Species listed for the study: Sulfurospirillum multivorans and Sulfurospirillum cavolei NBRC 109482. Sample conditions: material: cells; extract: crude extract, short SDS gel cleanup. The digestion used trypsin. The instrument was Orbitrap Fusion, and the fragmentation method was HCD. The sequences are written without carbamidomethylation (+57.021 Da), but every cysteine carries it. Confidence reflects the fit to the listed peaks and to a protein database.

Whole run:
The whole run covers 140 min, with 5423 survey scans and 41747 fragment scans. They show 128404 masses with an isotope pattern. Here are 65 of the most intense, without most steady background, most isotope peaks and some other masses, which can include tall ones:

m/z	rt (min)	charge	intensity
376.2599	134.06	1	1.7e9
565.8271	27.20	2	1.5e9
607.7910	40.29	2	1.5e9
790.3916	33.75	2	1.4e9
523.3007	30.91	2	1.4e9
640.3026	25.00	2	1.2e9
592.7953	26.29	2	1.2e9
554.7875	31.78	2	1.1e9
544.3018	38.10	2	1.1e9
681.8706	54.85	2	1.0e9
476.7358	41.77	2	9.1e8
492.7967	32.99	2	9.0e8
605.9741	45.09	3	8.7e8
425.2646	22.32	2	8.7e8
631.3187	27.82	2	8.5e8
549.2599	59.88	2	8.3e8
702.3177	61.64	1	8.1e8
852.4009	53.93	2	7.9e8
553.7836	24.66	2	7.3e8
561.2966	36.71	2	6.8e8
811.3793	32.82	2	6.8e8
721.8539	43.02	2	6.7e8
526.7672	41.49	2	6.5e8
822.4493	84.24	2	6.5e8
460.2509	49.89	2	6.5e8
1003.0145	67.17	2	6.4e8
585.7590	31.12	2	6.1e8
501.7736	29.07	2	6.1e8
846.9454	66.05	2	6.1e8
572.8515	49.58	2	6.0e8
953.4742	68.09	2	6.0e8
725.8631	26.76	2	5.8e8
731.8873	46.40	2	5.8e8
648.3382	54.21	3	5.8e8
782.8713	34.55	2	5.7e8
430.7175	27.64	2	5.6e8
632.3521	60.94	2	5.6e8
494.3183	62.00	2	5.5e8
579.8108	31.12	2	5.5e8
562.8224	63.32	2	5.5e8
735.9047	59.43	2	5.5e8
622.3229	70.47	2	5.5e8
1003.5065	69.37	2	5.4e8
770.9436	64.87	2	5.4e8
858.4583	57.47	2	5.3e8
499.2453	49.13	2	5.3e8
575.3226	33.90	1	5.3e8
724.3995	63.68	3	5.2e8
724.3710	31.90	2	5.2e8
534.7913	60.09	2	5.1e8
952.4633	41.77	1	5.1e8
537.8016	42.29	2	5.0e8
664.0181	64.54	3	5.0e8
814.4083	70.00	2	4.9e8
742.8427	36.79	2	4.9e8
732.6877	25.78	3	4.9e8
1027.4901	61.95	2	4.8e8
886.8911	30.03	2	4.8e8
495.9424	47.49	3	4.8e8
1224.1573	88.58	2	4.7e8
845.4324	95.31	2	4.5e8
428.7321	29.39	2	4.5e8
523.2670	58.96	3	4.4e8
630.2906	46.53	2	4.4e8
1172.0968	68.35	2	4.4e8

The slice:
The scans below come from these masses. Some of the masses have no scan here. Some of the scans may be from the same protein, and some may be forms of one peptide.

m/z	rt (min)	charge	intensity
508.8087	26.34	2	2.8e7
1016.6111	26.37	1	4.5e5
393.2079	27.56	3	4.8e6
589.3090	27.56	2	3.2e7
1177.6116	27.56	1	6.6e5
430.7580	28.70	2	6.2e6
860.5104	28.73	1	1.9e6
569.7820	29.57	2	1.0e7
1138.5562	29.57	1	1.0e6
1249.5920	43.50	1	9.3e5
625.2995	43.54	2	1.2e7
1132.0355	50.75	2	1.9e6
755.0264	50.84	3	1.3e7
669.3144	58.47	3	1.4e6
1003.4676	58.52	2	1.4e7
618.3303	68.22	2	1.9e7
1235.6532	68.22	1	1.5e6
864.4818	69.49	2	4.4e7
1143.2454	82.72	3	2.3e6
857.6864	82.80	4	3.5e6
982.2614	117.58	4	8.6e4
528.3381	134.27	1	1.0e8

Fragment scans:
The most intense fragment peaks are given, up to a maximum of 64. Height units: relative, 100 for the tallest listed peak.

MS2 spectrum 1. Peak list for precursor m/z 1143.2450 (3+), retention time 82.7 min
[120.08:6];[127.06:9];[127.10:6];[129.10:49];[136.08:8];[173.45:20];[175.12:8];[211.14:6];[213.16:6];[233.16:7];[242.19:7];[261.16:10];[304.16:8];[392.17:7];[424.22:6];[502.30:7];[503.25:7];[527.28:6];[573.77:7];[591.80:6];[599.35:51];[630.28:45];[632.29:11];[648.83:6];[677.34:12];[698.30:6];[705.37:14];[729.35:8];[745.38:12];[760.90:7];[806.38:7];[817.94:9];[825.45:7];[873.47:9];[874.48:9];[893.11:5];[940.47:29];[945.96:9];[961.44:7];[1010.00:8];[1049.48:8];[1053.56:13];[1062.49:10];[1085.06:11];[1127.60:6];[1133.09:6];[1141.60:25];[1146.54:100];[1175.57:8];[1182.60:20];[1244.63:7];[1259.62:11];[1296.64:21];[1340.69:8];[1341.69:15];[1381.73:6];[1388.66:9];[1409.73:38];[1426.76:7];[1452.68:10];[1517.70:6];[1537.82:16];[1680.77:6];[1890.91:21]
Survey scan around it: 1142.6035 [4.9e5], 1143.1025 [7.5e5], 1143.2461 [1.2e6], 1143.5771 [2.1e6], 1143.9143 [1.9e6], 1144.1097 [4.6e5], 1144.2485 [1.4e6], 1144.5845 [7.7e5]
Peak labels: 175.12 -> y1 +R, 392.17 -> y3 +GC, 677.34 -> y6 +SVV, 806.38 -> y7 +E, 1049.48 -> y9 +GW, 1146.54 -> y10 +P, 573.77 -> y10²⁺, 1259.62 -> y11 +L, 1388.66 -> y12 +E, 1517.70 -> y13 +E, 1680.77 -> y14 +Y, 1890.91 -> y16 +PI, 945.96 -> y16²⁺, 1010.00 -> y17²⁺ +K, 1244.63 -> y21²⁺, 599.35 -> b5, 825.45 -> b7 +PE, 940.47 -> b8 +D, 1053.56 -> b9 +L, 527.28 -> b9²⁺, 1182.60 -> b10 +E, 591.80 -> b10²⁺, 1296.64 -> b11 +N, 648.83 -> b11²⁺, 1409.73 -> b12 +L, 705.37 -> b12²⁺, 1537.82 -> b13 +K, 817.94 -> b14²⁺ +P, 874.48 -> b15²⁺ +I, 1085.06 -> b18²⁺ +YEE, 1141.60 -> b19²⁺ +L, 120.08 -> b2-NH3²⁺, 760.90 -> b13-NH3²⁺, 1133.09 -> b19-NH3²⁺, 1381.73 -> a12, 211.14 -> int. LP, 242.19 -> int. LK, 502.30 -> int. KPIY, 503.25 -> int. PIYE, 632.29 -> int. PIYEE, 698.30 -> int. PEDLEN, 745.38 -> int. PIYEEL, 136.08 -> Imm-Y
Sequences that fit:
  RVETLPEDLENLKPIYEELPGWESVVGCR - 0.99
From: Adenylosuccinate synthetase (purA, A0AA86AP15)

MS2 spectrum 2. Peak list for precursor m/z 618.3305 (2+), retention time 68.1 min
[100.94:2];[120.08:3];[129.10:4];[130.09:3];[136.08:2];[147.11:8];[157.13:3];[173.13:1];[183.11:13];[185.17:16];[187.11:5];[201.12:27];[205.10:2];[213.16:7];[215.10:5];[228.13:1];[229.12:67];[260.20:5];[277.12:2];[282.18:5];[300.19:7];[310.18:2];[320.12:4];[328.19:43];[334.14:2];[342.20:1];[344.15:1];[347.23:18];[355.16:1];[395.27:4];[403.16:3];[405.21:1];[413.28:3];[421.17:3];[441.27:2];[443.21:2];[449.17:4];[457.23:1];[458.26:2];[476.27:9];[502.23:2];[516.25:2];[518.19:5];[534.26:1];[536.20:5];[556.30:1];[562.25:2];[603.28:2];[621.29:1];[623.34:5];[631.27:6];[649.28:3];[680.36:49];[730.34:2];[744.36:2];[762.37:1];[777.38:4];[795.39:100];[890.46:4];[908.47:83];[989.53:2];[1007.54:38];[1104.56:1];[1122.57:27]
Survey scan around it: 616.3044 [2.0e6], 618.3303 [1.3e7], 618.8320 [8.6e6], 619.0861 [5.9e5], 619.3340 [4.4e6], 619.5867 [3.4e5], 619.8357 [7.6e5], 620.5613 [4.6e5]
Peak labels: 147.11 -> y1 +K, 260.20 -> y2 +I, 347.23 -> y3 +S, 476.27 -> y4 +E, 623.34 -> y5 +F, 680.36 -> y6 +G, 795.39 -> y7 +D, 908.47 -> y8 +L, 1007.54 -> y9 +V, 1122.57 -> y10 +D, 229.12 -> b2 +LD, 328.19 -> b3 +V, 441.27 -> b4 +L, 556.30 -> b5 +D, 129.10 -> y1-H2O, 130.09 -> y1-NH3, 458.26 -> y4-H2O, 777.38 -> y7-H2O, 890.46 -> y8-H2O, 989.53 -> y9-H2O, 1104.56 -> y10-H2O, 310.18 -> b3-H2O, 201.12 -> a2, 300.19 -> a3, 413.28 -> a4, 185.17 -> int. VL-CO, 187.11 -> int. DV-CO, 205.10 -> int. GF, 213.16 -> int. VL, 215.10 -> int. DV, 277.12 -> int. FE, 320.12 -> int. DGF, 334.14 -> int. GFE, 421.17 -> int. GFES, 443.21 -> int. DVLD, 449.17 -> int. DGFE, 120.08 -> Imm-F
Sequences that fit:
  LDVLDGFESIK - 0.99
From: Adenylosuccinate synthetase (purA, A0AA86AP15)

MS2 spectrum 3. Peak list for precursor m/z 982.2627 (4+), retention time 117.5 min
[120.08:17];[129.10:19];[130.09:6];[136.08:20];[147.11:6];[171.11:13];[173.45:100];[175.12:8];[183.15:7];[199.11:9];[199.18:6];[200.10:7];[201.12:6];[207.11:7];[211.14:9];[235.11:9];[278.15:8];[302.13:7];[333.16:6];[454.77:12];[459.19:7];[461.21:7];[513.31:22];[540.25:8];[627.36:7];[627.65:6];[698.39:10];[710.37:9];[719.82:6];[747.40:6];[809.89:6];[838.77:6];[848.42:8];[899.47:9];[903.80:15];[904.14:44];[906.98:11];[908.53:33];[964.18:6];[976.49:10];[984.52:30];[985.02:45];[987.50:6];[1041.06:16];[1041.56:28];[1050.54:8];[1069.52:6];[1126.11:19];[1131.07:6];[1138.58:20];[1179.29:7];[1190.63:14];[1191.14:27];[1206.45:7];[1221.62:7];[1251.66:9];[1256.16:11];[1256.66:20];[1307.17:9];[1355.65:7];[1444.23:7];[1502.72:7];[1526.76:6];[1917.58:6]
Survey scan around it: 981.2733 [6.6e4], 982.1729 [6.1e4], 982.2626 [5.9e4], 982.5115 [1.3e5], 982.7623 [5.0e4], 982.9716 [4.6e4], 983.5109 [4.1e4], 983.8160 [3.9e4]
Peak labels: none made
Sequences that fit: unknown

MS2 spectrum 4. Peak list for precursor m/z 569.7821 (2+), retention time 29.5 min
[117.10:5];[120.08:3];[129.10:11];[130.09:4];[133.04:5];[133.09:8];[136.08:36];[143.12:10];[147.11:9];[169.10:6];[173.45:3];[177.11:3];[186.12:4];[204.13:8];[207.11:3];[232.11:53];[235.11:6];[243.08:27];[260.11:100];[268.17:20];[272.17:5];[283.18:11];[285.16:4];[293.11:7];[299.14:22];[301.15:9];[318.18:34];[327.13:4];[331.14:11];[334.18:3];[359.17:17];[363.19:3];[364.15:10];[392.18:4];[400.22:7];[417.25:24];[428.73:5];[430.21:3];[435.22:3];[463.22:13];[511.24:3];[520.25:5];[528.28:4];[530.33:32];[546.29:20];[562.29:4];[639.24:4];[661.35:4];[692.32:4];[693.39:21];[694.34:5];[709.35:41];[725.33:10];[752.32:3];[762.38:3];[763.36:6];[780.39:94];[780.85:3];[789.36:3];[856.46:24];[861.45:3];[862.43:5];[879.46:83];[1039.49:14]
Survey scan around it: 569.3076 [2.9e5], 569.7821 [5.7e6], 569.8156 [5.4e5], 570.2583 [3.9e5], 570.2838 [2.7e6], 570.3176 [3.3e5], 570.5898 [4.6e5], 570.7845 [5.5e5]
Peak labels: 147.11 -> y1 +K, 204.13 -> y2 +G, 318.18 -> y3 +N, 417.25 -> y4 +V, 546.29 -> y5 +E, 709.35 -> y6 +Y, 780.39 -> y7 +A, 879.46 -> y8 +V, 1039.49 -> y9 +C, 520.25 -> y9²⁺, 260.11 -> b2 +VC, 359.17 -> b3 +V, 430.21 -> b4 +A, 129.10 -> y1-H2O, 130.09 -> y1-NH3, 186.12 -> y2-H2O, 301.15 -> y3-NH3, 400.22 -> y4-NH3, 528.28 -> y5-H2O, 692.32 -> y6-NH3, 762.38 -> y7-H2O, 763.36 -> y7-NH3, 861.45 -> y8-H2O, 862.43 -> y8-NH3, 511.24 -> y9-H2O²⁺, 232.11 -> a2, 207.11 -> int. AY-CO, 235.11 -> int. AY, 293.11 -> int. YE, 331.14 -> int. CVA, 334.18 -> int. VAY, 364.15 -> int. AYE, 392.18 -> int. YEV, 463.22 -> int. VAYE, 133.04 -> Imm-C(cam), 136.08 -> Imm-Y
Sequences that fit:
  VCVAYEVNGK - 0.99
From: Adenylosuccinate synthetase (purA, A0AA86AP15)

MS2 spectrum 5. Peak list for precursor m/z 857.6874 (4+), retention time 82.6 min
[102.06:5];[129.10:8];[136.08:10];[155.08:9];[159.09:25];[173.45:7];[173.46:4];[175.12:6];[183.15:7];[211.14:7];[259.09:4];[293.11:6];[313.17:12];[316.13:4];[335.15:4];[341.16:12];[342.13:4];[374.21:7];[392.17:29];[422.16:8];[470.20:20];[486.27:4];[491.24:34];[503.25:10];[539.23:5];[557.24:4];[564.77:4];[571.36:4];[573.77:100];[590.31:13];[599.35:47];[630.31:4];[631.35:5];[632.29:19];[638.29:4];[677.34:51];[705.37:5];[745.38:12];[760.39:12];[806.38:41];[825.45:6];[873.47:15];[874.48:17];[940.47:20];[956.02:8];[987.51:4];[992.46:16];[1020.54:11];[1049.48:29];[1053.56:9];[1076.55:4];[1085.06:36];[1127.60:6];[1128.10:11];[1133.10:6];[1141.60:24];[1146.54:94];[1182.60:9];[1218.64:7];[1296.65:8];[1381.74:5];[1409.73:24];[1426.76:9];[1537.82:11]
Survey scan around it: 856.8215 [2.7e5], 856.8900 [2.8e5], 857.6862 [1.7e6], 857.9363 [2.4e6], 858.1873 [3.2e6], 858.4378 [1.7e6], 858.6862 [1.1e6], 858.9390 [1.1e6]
The same neutral mass as scan 1, in a different charge state and at about the same time. The peaks in common include that scan's b19²⁺, y1, y3, y6, y7, y9, y10 and y10²⁺.
Peak labels: 175.12 -> y1 +R, 335.15 -> y2 +C, 392.17 -> y3 +G, 491.24 -> y4 +V, 590.31 -> y5 +V, 677.34 -> y6 +S, 806.38 -> y7 +E, 992.46 -> y8 +W, 1049.48 -> y9 +G, 1146.54 -> y10 +P, 573.77 -> y10²⁺, 630.31 -> y11²⁺ +L, 486.27 -> b4, 599.35 -> b5 +L, 825.45 -> b7 +PE, 940.47 -> b8 +D, 1053.56 -> b9 +L, 1182.60 -> b10 +E, 1296.65 -> b11 +N, 1409.73 -> b12 +L, 705.37 -> b12²⁺, 1537.82 -> b13 +K, 874.48 -> b15²⁺ +PI, 956.02 -> b16²⁺ +Y, 1020.54 -> b17²⁺ +E, 1085.06 -> b18²⁺ +E, 1141.60 -> b19²⁺ +L, 1218.64 -> b21²⁺ +PG, 564.77 -> y10-H2O²⁺, 1076.55 -> b18-NH3²⁺, 1133.10 -> b19-NH3²⁺, 571.36 -> a5, 1381.74 -> a12, 155.08 -> int. PG, 183.15 -> int. LP-CO, 211.14 -> int. LP, 259.09 -> int. EE, 293.11 -> int. YE, 316.13 -> int. WE, 341.16 -> int. PGW, 342.13 -> int. PED, 374.21 -> int. PIY, 422.16 -> int. YEE, 470.20 -> int. PGWE, 503.25 -> int. PIYE, 557.24 -> int. PGWES, 632.29 -> int. PIYEE, 745.38 -> int. PIYEEL, 102.06 -> Imm-E, 136.08 -> Imm-Y, 159.09 -> Imm-W
Sequences that fit:
  RVETLPEDLENLKPIYEELPGWESVVGCR - 0.99
From: Adenylosuccinate synthetase (purA, A0AA86AP15)

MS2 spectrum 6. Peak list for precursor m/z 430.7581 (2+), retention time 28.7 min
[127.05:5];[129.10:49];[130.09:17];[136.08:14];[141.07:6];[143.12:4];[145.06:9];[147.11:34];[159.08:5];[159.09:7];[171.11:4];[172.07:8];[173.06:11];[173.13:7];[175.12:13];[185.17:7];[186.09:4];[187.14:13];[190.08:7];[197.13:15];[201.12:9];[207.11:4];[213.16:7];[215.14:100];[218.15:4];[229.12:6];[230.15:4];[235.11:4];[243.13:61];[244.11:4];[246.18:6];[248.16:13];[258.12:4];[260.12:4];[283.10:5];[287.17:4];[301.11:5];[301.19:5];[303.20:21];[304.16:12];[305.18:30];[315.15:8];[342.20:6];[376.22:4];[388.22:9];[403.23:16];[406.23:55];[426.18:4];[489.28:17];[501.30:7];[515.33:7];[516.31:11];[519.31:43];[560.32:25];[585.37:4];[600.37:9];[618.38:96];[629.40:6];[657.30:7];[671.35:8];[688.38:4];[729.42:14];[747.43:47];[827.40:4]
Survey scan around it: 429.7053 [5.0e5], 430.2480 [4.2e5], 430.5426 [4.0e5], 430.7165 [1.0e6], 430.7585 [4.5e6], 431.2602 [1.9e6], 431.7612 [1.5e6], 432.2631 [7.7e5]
Peak labels: 147.11 -> y1 +K, 248.16 -> y2 +T, 305.18 -> y3 +G, 406.23 -> y4 +T, 519.31 -> y5 +L, 618.38 -> y6 +V, 747.43 -> y7 +E, 243.13 -> b2 +LE, 342.20 -> b3 +V, 129.10 -> y1-H2O, 130.09 -> y1-NH3, 230.15 -> y2-H2O, 287.17 -> y3-H2O, 388.22 -> y4-H2O, 501.30 -> y5-H2O, 600.37 -> y6-H2O, 729.42 -> y7-H2O, 215.14 -> a2, 141.07 -> int. TG-H2O, 159.08 -> int. TG, 185.17 -> int. VL-CO, 201.12 -> int. EV-CO, 213.16 -> int. VL, 229.12 -> int. EV, 260.12 -> int. TGT
Sequences that fit:
  LEVLTGTK - 0.99
From: Adenylosuccinate synthetase (purA, A0AA86AP15)
Likely also present: DGQAWGVK, charge 2, m/z 430.72; its peaks: 173.06 -> b2, 246.18 -> y2, 301.11 -> b3, 303.20 -> y3, 489.28 -> y4, 560.32 -> y5, 688.38 -> y6

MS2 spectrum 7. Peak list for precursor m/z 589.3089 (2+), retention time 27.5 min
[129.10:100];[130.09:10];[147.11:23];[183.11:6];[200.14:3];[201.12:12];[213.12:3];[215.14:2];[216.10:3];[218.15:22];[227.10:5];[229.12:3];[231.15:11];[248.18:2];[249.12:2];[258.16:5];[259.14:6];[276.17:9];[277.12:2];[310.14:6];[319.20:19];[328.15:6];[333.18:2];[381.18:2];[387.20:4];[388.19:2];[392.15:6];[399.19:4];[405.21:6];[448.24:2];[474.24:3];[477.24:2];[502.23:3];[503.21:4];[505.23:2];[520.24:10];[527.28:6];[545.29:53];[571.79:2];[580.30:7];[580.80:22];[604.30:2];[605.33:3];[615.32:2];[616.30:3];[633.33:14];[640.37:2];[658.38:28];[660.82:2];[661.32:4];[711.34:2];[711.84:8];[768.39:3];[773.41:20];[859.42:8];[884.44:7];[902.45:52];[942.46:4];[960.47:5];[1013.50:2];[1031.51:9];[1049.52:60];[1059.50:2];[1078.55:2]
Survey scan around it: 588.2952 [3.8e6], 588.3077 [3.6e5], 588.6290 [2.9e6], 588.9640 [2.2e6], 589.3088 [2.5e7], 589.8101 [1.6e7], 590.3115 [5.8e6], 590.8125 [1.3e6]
Peak labels: 147.11 -> y1 +K, 218.15 -> y2 +A, 319.20 -> y3 +T, 448.24 -> y4 +E, 545.29 -> y5 +P, 658.38 -> y6 +L, 773.41 -> y7 +D, 387.20 -> y7²⁺, 902.45 -> y8 +E, 1049.52 -> y9 +F, 276.17 -> b2 +KF, 405.21 -> b3 +E, 520.24 -> b4 +D, 633.33 -> b5 +L, 859.42 -> b7 +PE, 960.47 -> b8 +T, 1031.51 -> b9 +A, 129.10 -> y1-H2O, 130.09 -> y1-NH3, 200.14 -> y2-H2O, 201.12 -> y2-NH3, 527.28 -> y5-H2O, 640.37 -> y6-H2O, 884.44 -> y8-H2O, 258.16 -> b2-H2O, 259.14 -> b2-NH3, 388.19 -> b3-NH3, 502.23 -> b4-H2O, 503.21 -> b4-NH3, 615.32 -> b5-H2O, 616.30 -> b5-NH3, 942.46 -> b8-H2O, 1013.50 -> b9-H2O, 248.18 -> a2, 605.33 -> a5, 580.30 -> precursor-H2O²⁺, 580.80 -> precursor-NH3²⁺, 227.10 -> int. PE, 229.12 -> int. DL, 249.12 -> int. FE-CO, 277.12 -> int. FE, 310.14 -> int. PET-H2O, 328.15 -> int. PET, 392.15 -> int. FED, 399.19 -> int. PETA, 505.23 -> int. FEDL
Sequences that fit:
  KFEDLPETAK - 0.99
From: Adenylosuccinate synthetase (purA, A0AA86AP15)

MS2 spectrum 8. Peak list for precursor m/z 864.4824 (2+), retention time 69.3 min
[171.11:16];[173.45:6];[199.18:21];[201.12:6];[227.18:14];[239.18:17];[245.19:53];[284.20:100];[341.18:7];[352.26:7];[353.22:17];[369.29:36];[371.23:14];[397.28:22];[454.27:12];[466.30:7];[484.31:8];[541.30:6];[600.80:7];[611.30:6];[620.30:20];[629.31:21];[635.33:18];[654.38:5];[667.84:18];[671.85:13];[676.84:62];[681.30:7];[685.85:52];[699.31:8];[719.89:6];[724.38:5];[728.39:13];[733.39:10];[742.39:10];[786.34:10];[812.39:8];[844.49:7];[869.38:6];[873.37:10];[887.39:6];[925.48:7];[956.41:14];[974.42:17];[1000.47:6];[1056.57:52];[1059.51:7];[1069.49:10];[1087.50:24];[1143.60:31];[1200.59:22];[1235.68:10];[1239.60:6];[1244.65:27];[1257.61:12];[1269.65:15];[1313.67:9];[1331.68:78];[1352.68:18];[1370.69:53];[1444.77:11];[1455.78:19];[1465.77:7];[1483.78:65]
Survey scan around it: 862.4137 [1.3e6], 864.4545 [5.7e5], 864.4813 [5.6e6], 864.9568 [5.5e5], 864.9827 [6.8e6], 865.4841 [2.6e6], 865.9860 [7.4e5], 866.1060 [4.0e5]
Peak labels: 245.19 -> y2 +IL, 844.49 -> y7, 1056.57 -> y9 +PD, 1143.60 -> y10 +S, 1244.65 -> y11 +T, 1331.68 -> y12 +S, 1444.77 -> y13 +I, 171.11 -> b2 +IG, 284.20 -> b3 +L, 397.28 -> b4 +I, 484.31 -> b5 +S, 1269.65 -> b12, 635.33 -> b12²⁺, 1370.69 -> b13 +T, 685.85 -> b13²⁺, 1483.78 -> b14 +I, 742.39 -> b14²⁺, 227.18 -> y2-H2O, 1313.67 -> y12-H2O, 466.30 -> b5-H2O, 654.38 -> b7-H2O, 1352.68 -> b13-H2O, 676.84 -> b13-H2O²⁺, 1465.77 -> b14-H2O, 733.39 -> b14-H2O²⁺, 369.29 -> a4, 1455.78 -> a14, 201.12 -> int. IS, 371.23 -> int. GLIS, 699.31 -> int. PDRNDT
Sequences that fit:
  IGLISTSPDRNDTIIL - 0.99
From: Adenylosuccinate synthetase (purA, A0AA86AP15)

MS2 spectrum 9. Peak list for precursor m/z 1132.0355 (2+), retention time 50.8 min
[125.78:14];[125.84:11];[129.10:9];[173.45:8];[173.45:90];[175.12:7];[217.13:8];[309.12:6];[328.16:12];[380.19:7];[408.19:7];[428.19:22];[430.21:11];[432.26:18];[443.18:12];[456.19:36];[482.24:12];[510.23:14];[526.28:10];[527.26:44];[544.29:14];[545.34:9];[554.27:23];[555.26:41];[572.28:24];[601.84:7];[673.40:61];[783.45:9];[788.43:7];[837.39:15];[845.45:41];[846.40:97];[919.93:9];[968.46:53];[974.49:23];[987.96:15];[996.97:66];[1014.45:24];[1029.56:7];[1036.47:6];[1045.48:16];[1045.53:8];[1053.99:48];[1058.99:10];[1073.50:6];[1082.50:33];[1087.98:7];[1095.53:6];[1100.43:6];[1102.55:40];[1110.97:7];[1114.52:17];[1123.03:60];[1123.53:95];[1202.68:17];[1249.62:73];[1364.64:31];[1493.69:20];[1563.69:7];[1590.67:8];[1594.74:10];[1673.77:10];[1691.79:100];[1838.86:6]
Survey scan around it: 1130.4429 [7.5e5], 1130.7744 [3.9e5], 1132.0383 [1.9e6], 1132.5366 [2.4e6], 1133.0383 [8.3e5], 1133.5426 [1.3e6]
Peak labels: 432.26 -> y3 +REK, 545.34 -> y4 +L, 673.40 -> y5 +Q, 788.43 -> y6 +D, 845.45 -> y7 +G, 974.49 -> y8 +E, 1045.53 -> y9 +A, 1102.55 -> y10 +G, 1249.62 -> y11 +F, 1364.64 -> y12 +D, 1493.69 -> y13 +E, 1594.74 -> y14 +T, 1691.79 -> y15 +P, 846.40 -> y15²⁺, 1838.86 -> y16 +F, 919.93 -> y16²⁺, 968.46 -> y17²⁺ +P, 996.97 -> y18²⁺ +G, 1053.99 -> y19²⁺ +N, 1082.50 -> y20²⁺ +G, 328.16 -> b4, 572.28 -> b6 +PF, 1014.45 -> b10, 1590.67 -> b16, 1058.99 -> b20²⁺, 1673.77 -> y15-H2O, 837.39 -> y15-H2O²⁺, 987.96 -> y18-H2O²⁺, 1045.48 -> y19-NH3²⁺, 1073.50 -> y20-H2O²⁺, 408.19 -> b5-NH3, 554.27 -> b6-H2O, 555.26 -> b6-NH3, 129.10 -> a2, 544.29 -> a6, 1123.03 -> precursor-H2O²⁺, 1123.53 -> precursor-NH3²⁺, 443.18 -> int. PTED
Sequences that fit:
  VGNGPFPTEDFGAEGDQLREK - 0.99
From: Adenylosuccinate synthetase (purA, A0AA86AP15)

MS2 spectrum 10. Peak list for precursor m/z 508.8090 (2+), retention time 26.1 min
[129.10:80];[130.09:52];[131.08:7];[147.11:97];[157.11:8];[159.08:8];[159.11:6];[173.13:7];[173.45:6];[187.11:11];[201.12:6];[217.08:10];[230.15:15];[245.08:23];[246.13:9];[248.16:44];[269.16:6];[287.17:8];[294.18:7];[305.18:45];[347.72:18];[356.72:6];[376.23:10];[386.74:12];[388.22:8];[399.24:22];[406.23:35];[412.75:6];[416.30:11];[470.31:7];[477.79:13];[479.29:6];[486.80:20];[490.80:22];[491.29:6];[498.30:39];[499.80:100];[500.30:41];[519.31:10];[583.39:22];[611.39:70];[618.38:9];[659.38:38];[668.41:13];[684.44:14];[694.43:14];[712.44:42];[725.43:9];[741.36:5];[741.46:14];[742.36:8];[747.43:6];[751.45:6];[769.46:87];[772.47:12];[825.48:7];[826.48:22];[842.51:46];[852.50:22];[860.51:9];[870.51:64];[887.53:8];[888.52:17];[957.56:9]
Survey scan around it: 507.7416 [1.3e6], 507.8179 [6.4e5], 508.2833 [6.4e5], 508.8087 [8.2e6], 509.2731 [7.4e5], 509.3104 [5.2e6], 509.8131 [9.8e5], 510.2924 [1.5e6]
Against scan 6, the neutral mass is about 156.10 Da heavier. The peaks in common include scan 6's y1, y2, y3, y4, y5, y6 and y7. Moved by the same mass: scan 6's b2 to 399.24 (b3 here), b3 to 498.30 (b4 here).
Peak labels: 147.11 -> y1 +K, 248.16 -> y2 +T, 305.18 -> y3 +G, 406.23 -> y4 +T, 519.31 -> y5 +L, 618.38 -> y6 +V, 747.43 -> y7 +E, 860.51 -> y8 +L, 399.24 -> b3 +RLE, 498.30 -> b4 +V, 611.39 -> b5 +L, 712.44 -> b6 +T, 356.72 -> b6²⁺, 769.46 -> b7 +G, 870.51 -> b8 +T, 129.10 -> y1-H2O, 130.09 -> y1-NH3, 230.15 -> y2-H2O, 287.17 -> y3-H2O, 388.22 -> y4-H2O, 694.43 -> b6-H2O, 347.72 -> b6-H2O²⁺, 751.45 -> b7-H2O, 376.23 -> b7-H2O²⁺, 852.50 -> b8-H2O, 470.31 -> a4, 583.39 -> a5, 684.44 -> a6, 741.46 -> a7, 842.51 -> a8, 499.80 -> precursor-H2O²⁺, 500.30 -> precursor-NH3²⁺, 131.08 -> int. TG-CO, 159.08 -> int. TG
Sequences that fit:
  RLEVLTGTK - 0.99
From: Adenylosuccinate synthetase (purA, A0AA86AP15)

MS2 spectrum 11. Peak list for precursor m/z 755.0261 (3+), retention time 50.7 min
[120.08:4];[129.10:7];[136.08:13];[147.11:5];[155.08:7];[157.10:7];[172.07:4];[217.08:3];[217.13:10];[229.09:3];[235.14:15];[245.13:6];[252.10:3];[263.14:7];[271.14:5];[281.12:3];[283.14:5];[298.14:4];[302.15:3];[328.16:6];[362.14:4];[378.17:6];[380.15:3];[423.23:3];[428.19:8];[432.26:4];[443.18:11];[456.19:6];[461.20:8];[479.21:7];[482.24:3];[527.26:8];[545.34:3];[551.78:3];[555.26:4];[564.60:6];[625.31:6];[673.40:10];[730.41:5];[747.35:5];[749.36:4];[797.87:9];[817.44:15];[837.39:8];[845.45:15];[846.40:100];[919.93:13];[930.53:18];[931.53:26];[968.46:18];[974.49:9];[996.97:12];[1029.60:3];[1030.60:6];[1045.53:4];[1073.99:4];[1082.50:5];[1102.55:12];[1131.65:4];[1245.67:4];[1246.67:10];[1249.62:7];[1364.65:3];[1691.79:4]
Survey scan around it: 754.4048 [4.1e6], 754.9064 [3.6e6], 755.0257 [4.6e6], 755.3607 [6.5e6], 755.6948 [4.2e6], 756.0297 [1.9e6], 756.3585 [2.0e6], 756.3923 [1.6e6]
Same neutral mass as scan 9, at another charge and at about the same time. Recurring here: that scan's y11, y12, y15, y15²⁺, y16²⁺, y17²⁺, y18²⁺ and y20²⁺.
Peak labels: 147.11 -> y1 +K, 432.26 -> y3 +RE, 545.34 -> y4 +L, 673.40 -> y5 +Q, 845.45 -> y7 +GD, 423.23 -> y7²⁺, 974.49 -> y8 +E, 1045.53 -> y9 +A, 1102.55 -> y10 +G, 551.78 -> y10²⁺, 1249.62 -> y11 +F, 625.31 -> y11²⁺, 1364.65 -> y12 +D, 747.35 -> y13²⁺ +E, 797.87 -> y14²⁺ +T, 1691.79 -> y15 +P, 846.40 -> y15²⁺, 919.93 -> y16²⁺ +F, 968.46 -> y17²⁺ +P, 996.97 -> y18²⁺ +G, 1082.50 -> y20²⁺ +GN, 157.10 -> b2 +VG, 271.14 -> b3 +N, 328.16 -> b4 +G, 837.39 -> y15-H2O²⁺, 1073.99 -> y20-NH3²⁺, 555.26 -> b6-NH3, 129.10 -> a2, 749.36 -> precursor-NH3³⁺, 155.08 -> int. GP, 172.07 -> int. GN, 217.13 -> int. PF-CO, 229.09 -> int. GNG, 245.13 -> int. PF, 302.15 -> int. GPF, 443.18 -> int. PTED, 120.08 -> Imm-F
Sequences that fit:
  VGNGPFPTEDFGAEGDQLREK - 0.99
From: Adenylosuccinate synthetase (purA, A0AA86AP15)

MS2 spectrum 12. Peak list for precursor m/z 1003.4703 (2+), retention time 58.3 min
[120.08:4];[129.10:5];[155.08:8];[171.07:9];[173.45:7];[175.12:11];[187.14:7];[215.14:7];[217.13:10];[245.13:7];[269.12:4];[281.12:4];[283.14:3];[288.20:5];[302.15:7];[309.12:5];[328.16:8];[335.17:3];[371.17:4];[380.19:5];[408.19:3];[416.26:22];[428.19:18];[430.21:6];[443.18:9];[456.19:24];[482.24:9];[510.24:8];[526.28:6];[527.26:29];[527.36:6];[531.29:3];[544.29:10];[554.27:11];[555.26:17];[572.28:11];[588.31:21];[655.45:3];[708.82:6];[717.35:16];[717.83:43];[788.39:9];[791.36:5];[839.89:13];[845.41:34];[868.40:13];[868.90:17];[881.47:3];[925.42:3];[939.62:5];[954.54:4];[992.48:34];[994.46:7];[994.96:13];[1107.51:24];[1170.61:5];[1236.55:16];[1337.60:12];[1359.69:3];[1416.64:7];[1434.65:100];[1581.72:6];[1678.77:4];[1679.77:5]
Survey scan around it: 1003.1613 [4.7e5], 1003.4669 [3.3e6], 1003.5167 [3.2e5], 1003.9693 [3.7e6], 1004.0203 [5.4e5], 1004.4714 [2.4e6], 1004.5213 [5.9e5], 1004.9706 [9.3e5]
Against scan 9, this peptide measures about 257.13 Da lighter. Shared peaks include that scan's b4 and b6. Moved by the same mass: scan 9's y4 to 288.20 (y2 here), y5 to 416.26 (y3 here), y6 to 531.29 (y4 here), y7 to 588.31 (y5 here), y8 to 717.35 (y6 here).
Peak labels: 175.12 -> y1 +R, 288.20 -> y2 +L, 416.26 -> y3 +Q, 531.29 -> y4 +D, 588.31 -> y5 +G, 717.35 -> y6 +E, 788.39 -> y7 +A, 845.41 -> y8 +G, 992.48 -> y9 +F, 1107.51 -> y10 +D, 1236.55 -> y11 +E, 1337.60 -> y12 +T, 1434.65 -> y13 +P, 717.83 -> y13²⁺, 1581.72 -> y14 +F, 791.36 -> y14²⁺, 1678.77 -> y15 +P, 839.89 -> y15²⁺, 868.40 -> y16²⁺ +G, 925.42 -> y17²⁺ +N, 328.16 -> b4, 572.28 -> b6 +PF, 1416.64 -> y13-H2O, 708.82 -> y13-H2O²⁺, 408.19 -> b5-NH3, 554.27 -> b6-H2O, 555.26 -> b6-NH3, 129.10 -> a2, 544.29 -> a6, 994.46 -> precursor-H2O²⁺, 994.96 -> precursor-NH3²⁺, 155.08 -> int. GP, 217.13 -> int. PF-CO, 245.13 -> int. PF, 269.12 -> int. NGP, 302.15 -> int. GPF, 443.18 -> int. PTED, 120.08 -> Imm-F, 868.90 -> y16²⁺ iso1, 1679.77 -> y15 iso1
Sequences that fit:
  VGNGPFPTEDFGAEGDQLR - 0.99
From: Adenylosuccinate synthetase (purA, A0AA86AP15)

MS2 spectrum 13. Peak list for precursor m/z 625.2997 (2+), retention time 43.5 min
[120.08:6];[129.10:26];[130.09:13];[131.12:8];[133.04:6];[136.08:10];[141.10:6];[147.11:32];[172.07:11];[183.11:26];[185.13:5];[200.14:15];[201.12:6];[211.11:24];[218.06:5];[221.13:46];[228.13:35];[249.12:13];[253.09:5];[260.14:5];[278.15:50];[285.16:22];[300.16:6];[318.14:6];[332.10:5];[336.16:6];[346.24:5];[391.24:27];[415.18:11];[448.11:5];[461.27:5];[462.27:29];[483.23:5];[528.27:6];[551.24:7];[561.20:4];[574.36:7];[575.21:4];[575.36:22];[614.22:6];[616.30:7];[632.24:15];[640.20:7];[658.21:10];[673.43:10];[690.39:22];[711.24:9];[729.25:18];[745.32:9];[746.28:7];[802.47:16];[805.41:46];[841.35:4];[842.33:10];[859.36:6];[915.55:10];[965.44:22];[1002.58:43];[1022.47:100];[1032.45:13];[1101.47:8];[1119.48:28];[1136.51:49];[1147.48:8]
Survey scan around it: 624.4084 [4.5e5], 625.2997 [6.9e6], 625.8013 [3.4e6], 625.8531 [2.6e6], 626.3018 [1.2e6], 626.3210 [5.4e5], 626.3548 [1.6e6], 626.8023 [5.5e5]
Peak labels: 147.11 -> y1 +K, 278.15 -> y2 +M, 391.24 -> y3 +I, 462.27 -> y4 +A, 575.36 -> y5 +L, 690.39 -> y6 +D, 805.41 -> y7 +D, 965.44 -> y8 +C, 483.23 -> y8²⁺, 1022.47 -> y9 +G, 1136.51 -> y10 +N, 228.13 -> b2 +IN, 285.16 -> b3 +G, 859.36 -> b8, 129.10 -> y1-H2O, 130.09 -> y1-NH3, 260.14 -> y2-H2O, 1119.48 -> y10-NH3, 211.11 -> b2-NH3, 658.21 -> b6-NH3, 841.35 -> b8-H2O, 842.33 -> b8-NH3, 200.14 -> a2, 616.30 -> precursor-H2O²⁺, 172.07 -> int. NG, 185.13 -> int. LA, 218.06 -> int. GC, 300.16 -> int. DLA, 332.10 -> int. NGC, 415.18 -> int. DDLA, 448.11 -> int. GCDD, 133.04 -> Imm-C(cam)
Sequences that fit:
  INGCDDLAIMK - 0.99
From: Adenylosuccinate synthetase (purA, A0AA86AP15)

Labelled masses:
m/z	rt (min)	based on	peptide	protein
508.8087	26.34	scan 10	RLEVLTGTK	purA
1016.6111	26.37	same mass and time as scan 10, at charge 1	RLEVLTGTK	purA
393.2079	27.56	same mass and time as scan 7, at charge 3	KFEDLPETAK	purA
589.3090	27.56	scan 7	KFEDLPETAK	purA
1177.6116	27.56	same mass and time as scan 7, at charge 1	KFEDLPETAK	purA
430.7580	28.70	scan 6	LEVLTGTK	purA
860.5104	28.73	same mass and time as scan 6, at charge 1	LEVLTGTK	purA
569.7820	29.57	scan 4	VCVAYEVNGK	purA
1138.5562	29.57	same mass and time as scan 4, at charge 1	VCVAYEVNGK	purA
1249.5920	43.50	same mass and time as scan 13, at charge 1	INGCDDLAIMK	purA
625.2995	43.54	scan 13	INGCDDLAIMK	purA
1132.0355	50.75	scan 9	VGNGPFPTEDFGAEGDQLREK	purA
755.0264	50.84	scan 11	VGNGPFPTEDFGAEGDQLREK	purA
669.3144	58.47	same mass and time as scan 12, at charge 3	VGNGPFPTEDFGAEGDQLR	purA
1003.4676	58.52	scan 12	VGNGPFPTEDFGAEGDQLR	purA
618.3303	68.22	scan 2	LDVLDGFESIK	purA
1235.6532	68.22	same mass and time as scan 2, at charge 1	LDVLDGFESIK	purA
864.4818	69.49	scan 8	IGLISTSPDRNDTIIL	purA
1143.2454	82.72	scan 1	RVETLPEDLENLKPIYEELPGWESVVGCR	purA
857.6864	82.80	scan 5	RVETLPEDLENLKPIYEELPGWESVVGCR	purA
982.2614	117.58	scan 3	unknown	-
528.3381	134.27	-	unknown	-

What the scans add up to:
- Scans 1, 2, 4, 5, 6, 7, 8, 9, 10, 11, 12 and 13: 10 peptides of Adenylosuccinate synthetase (purA, A0AA86AP15). These scans cover residues 268-288, 316-386 and 391-415 of its 415 residues.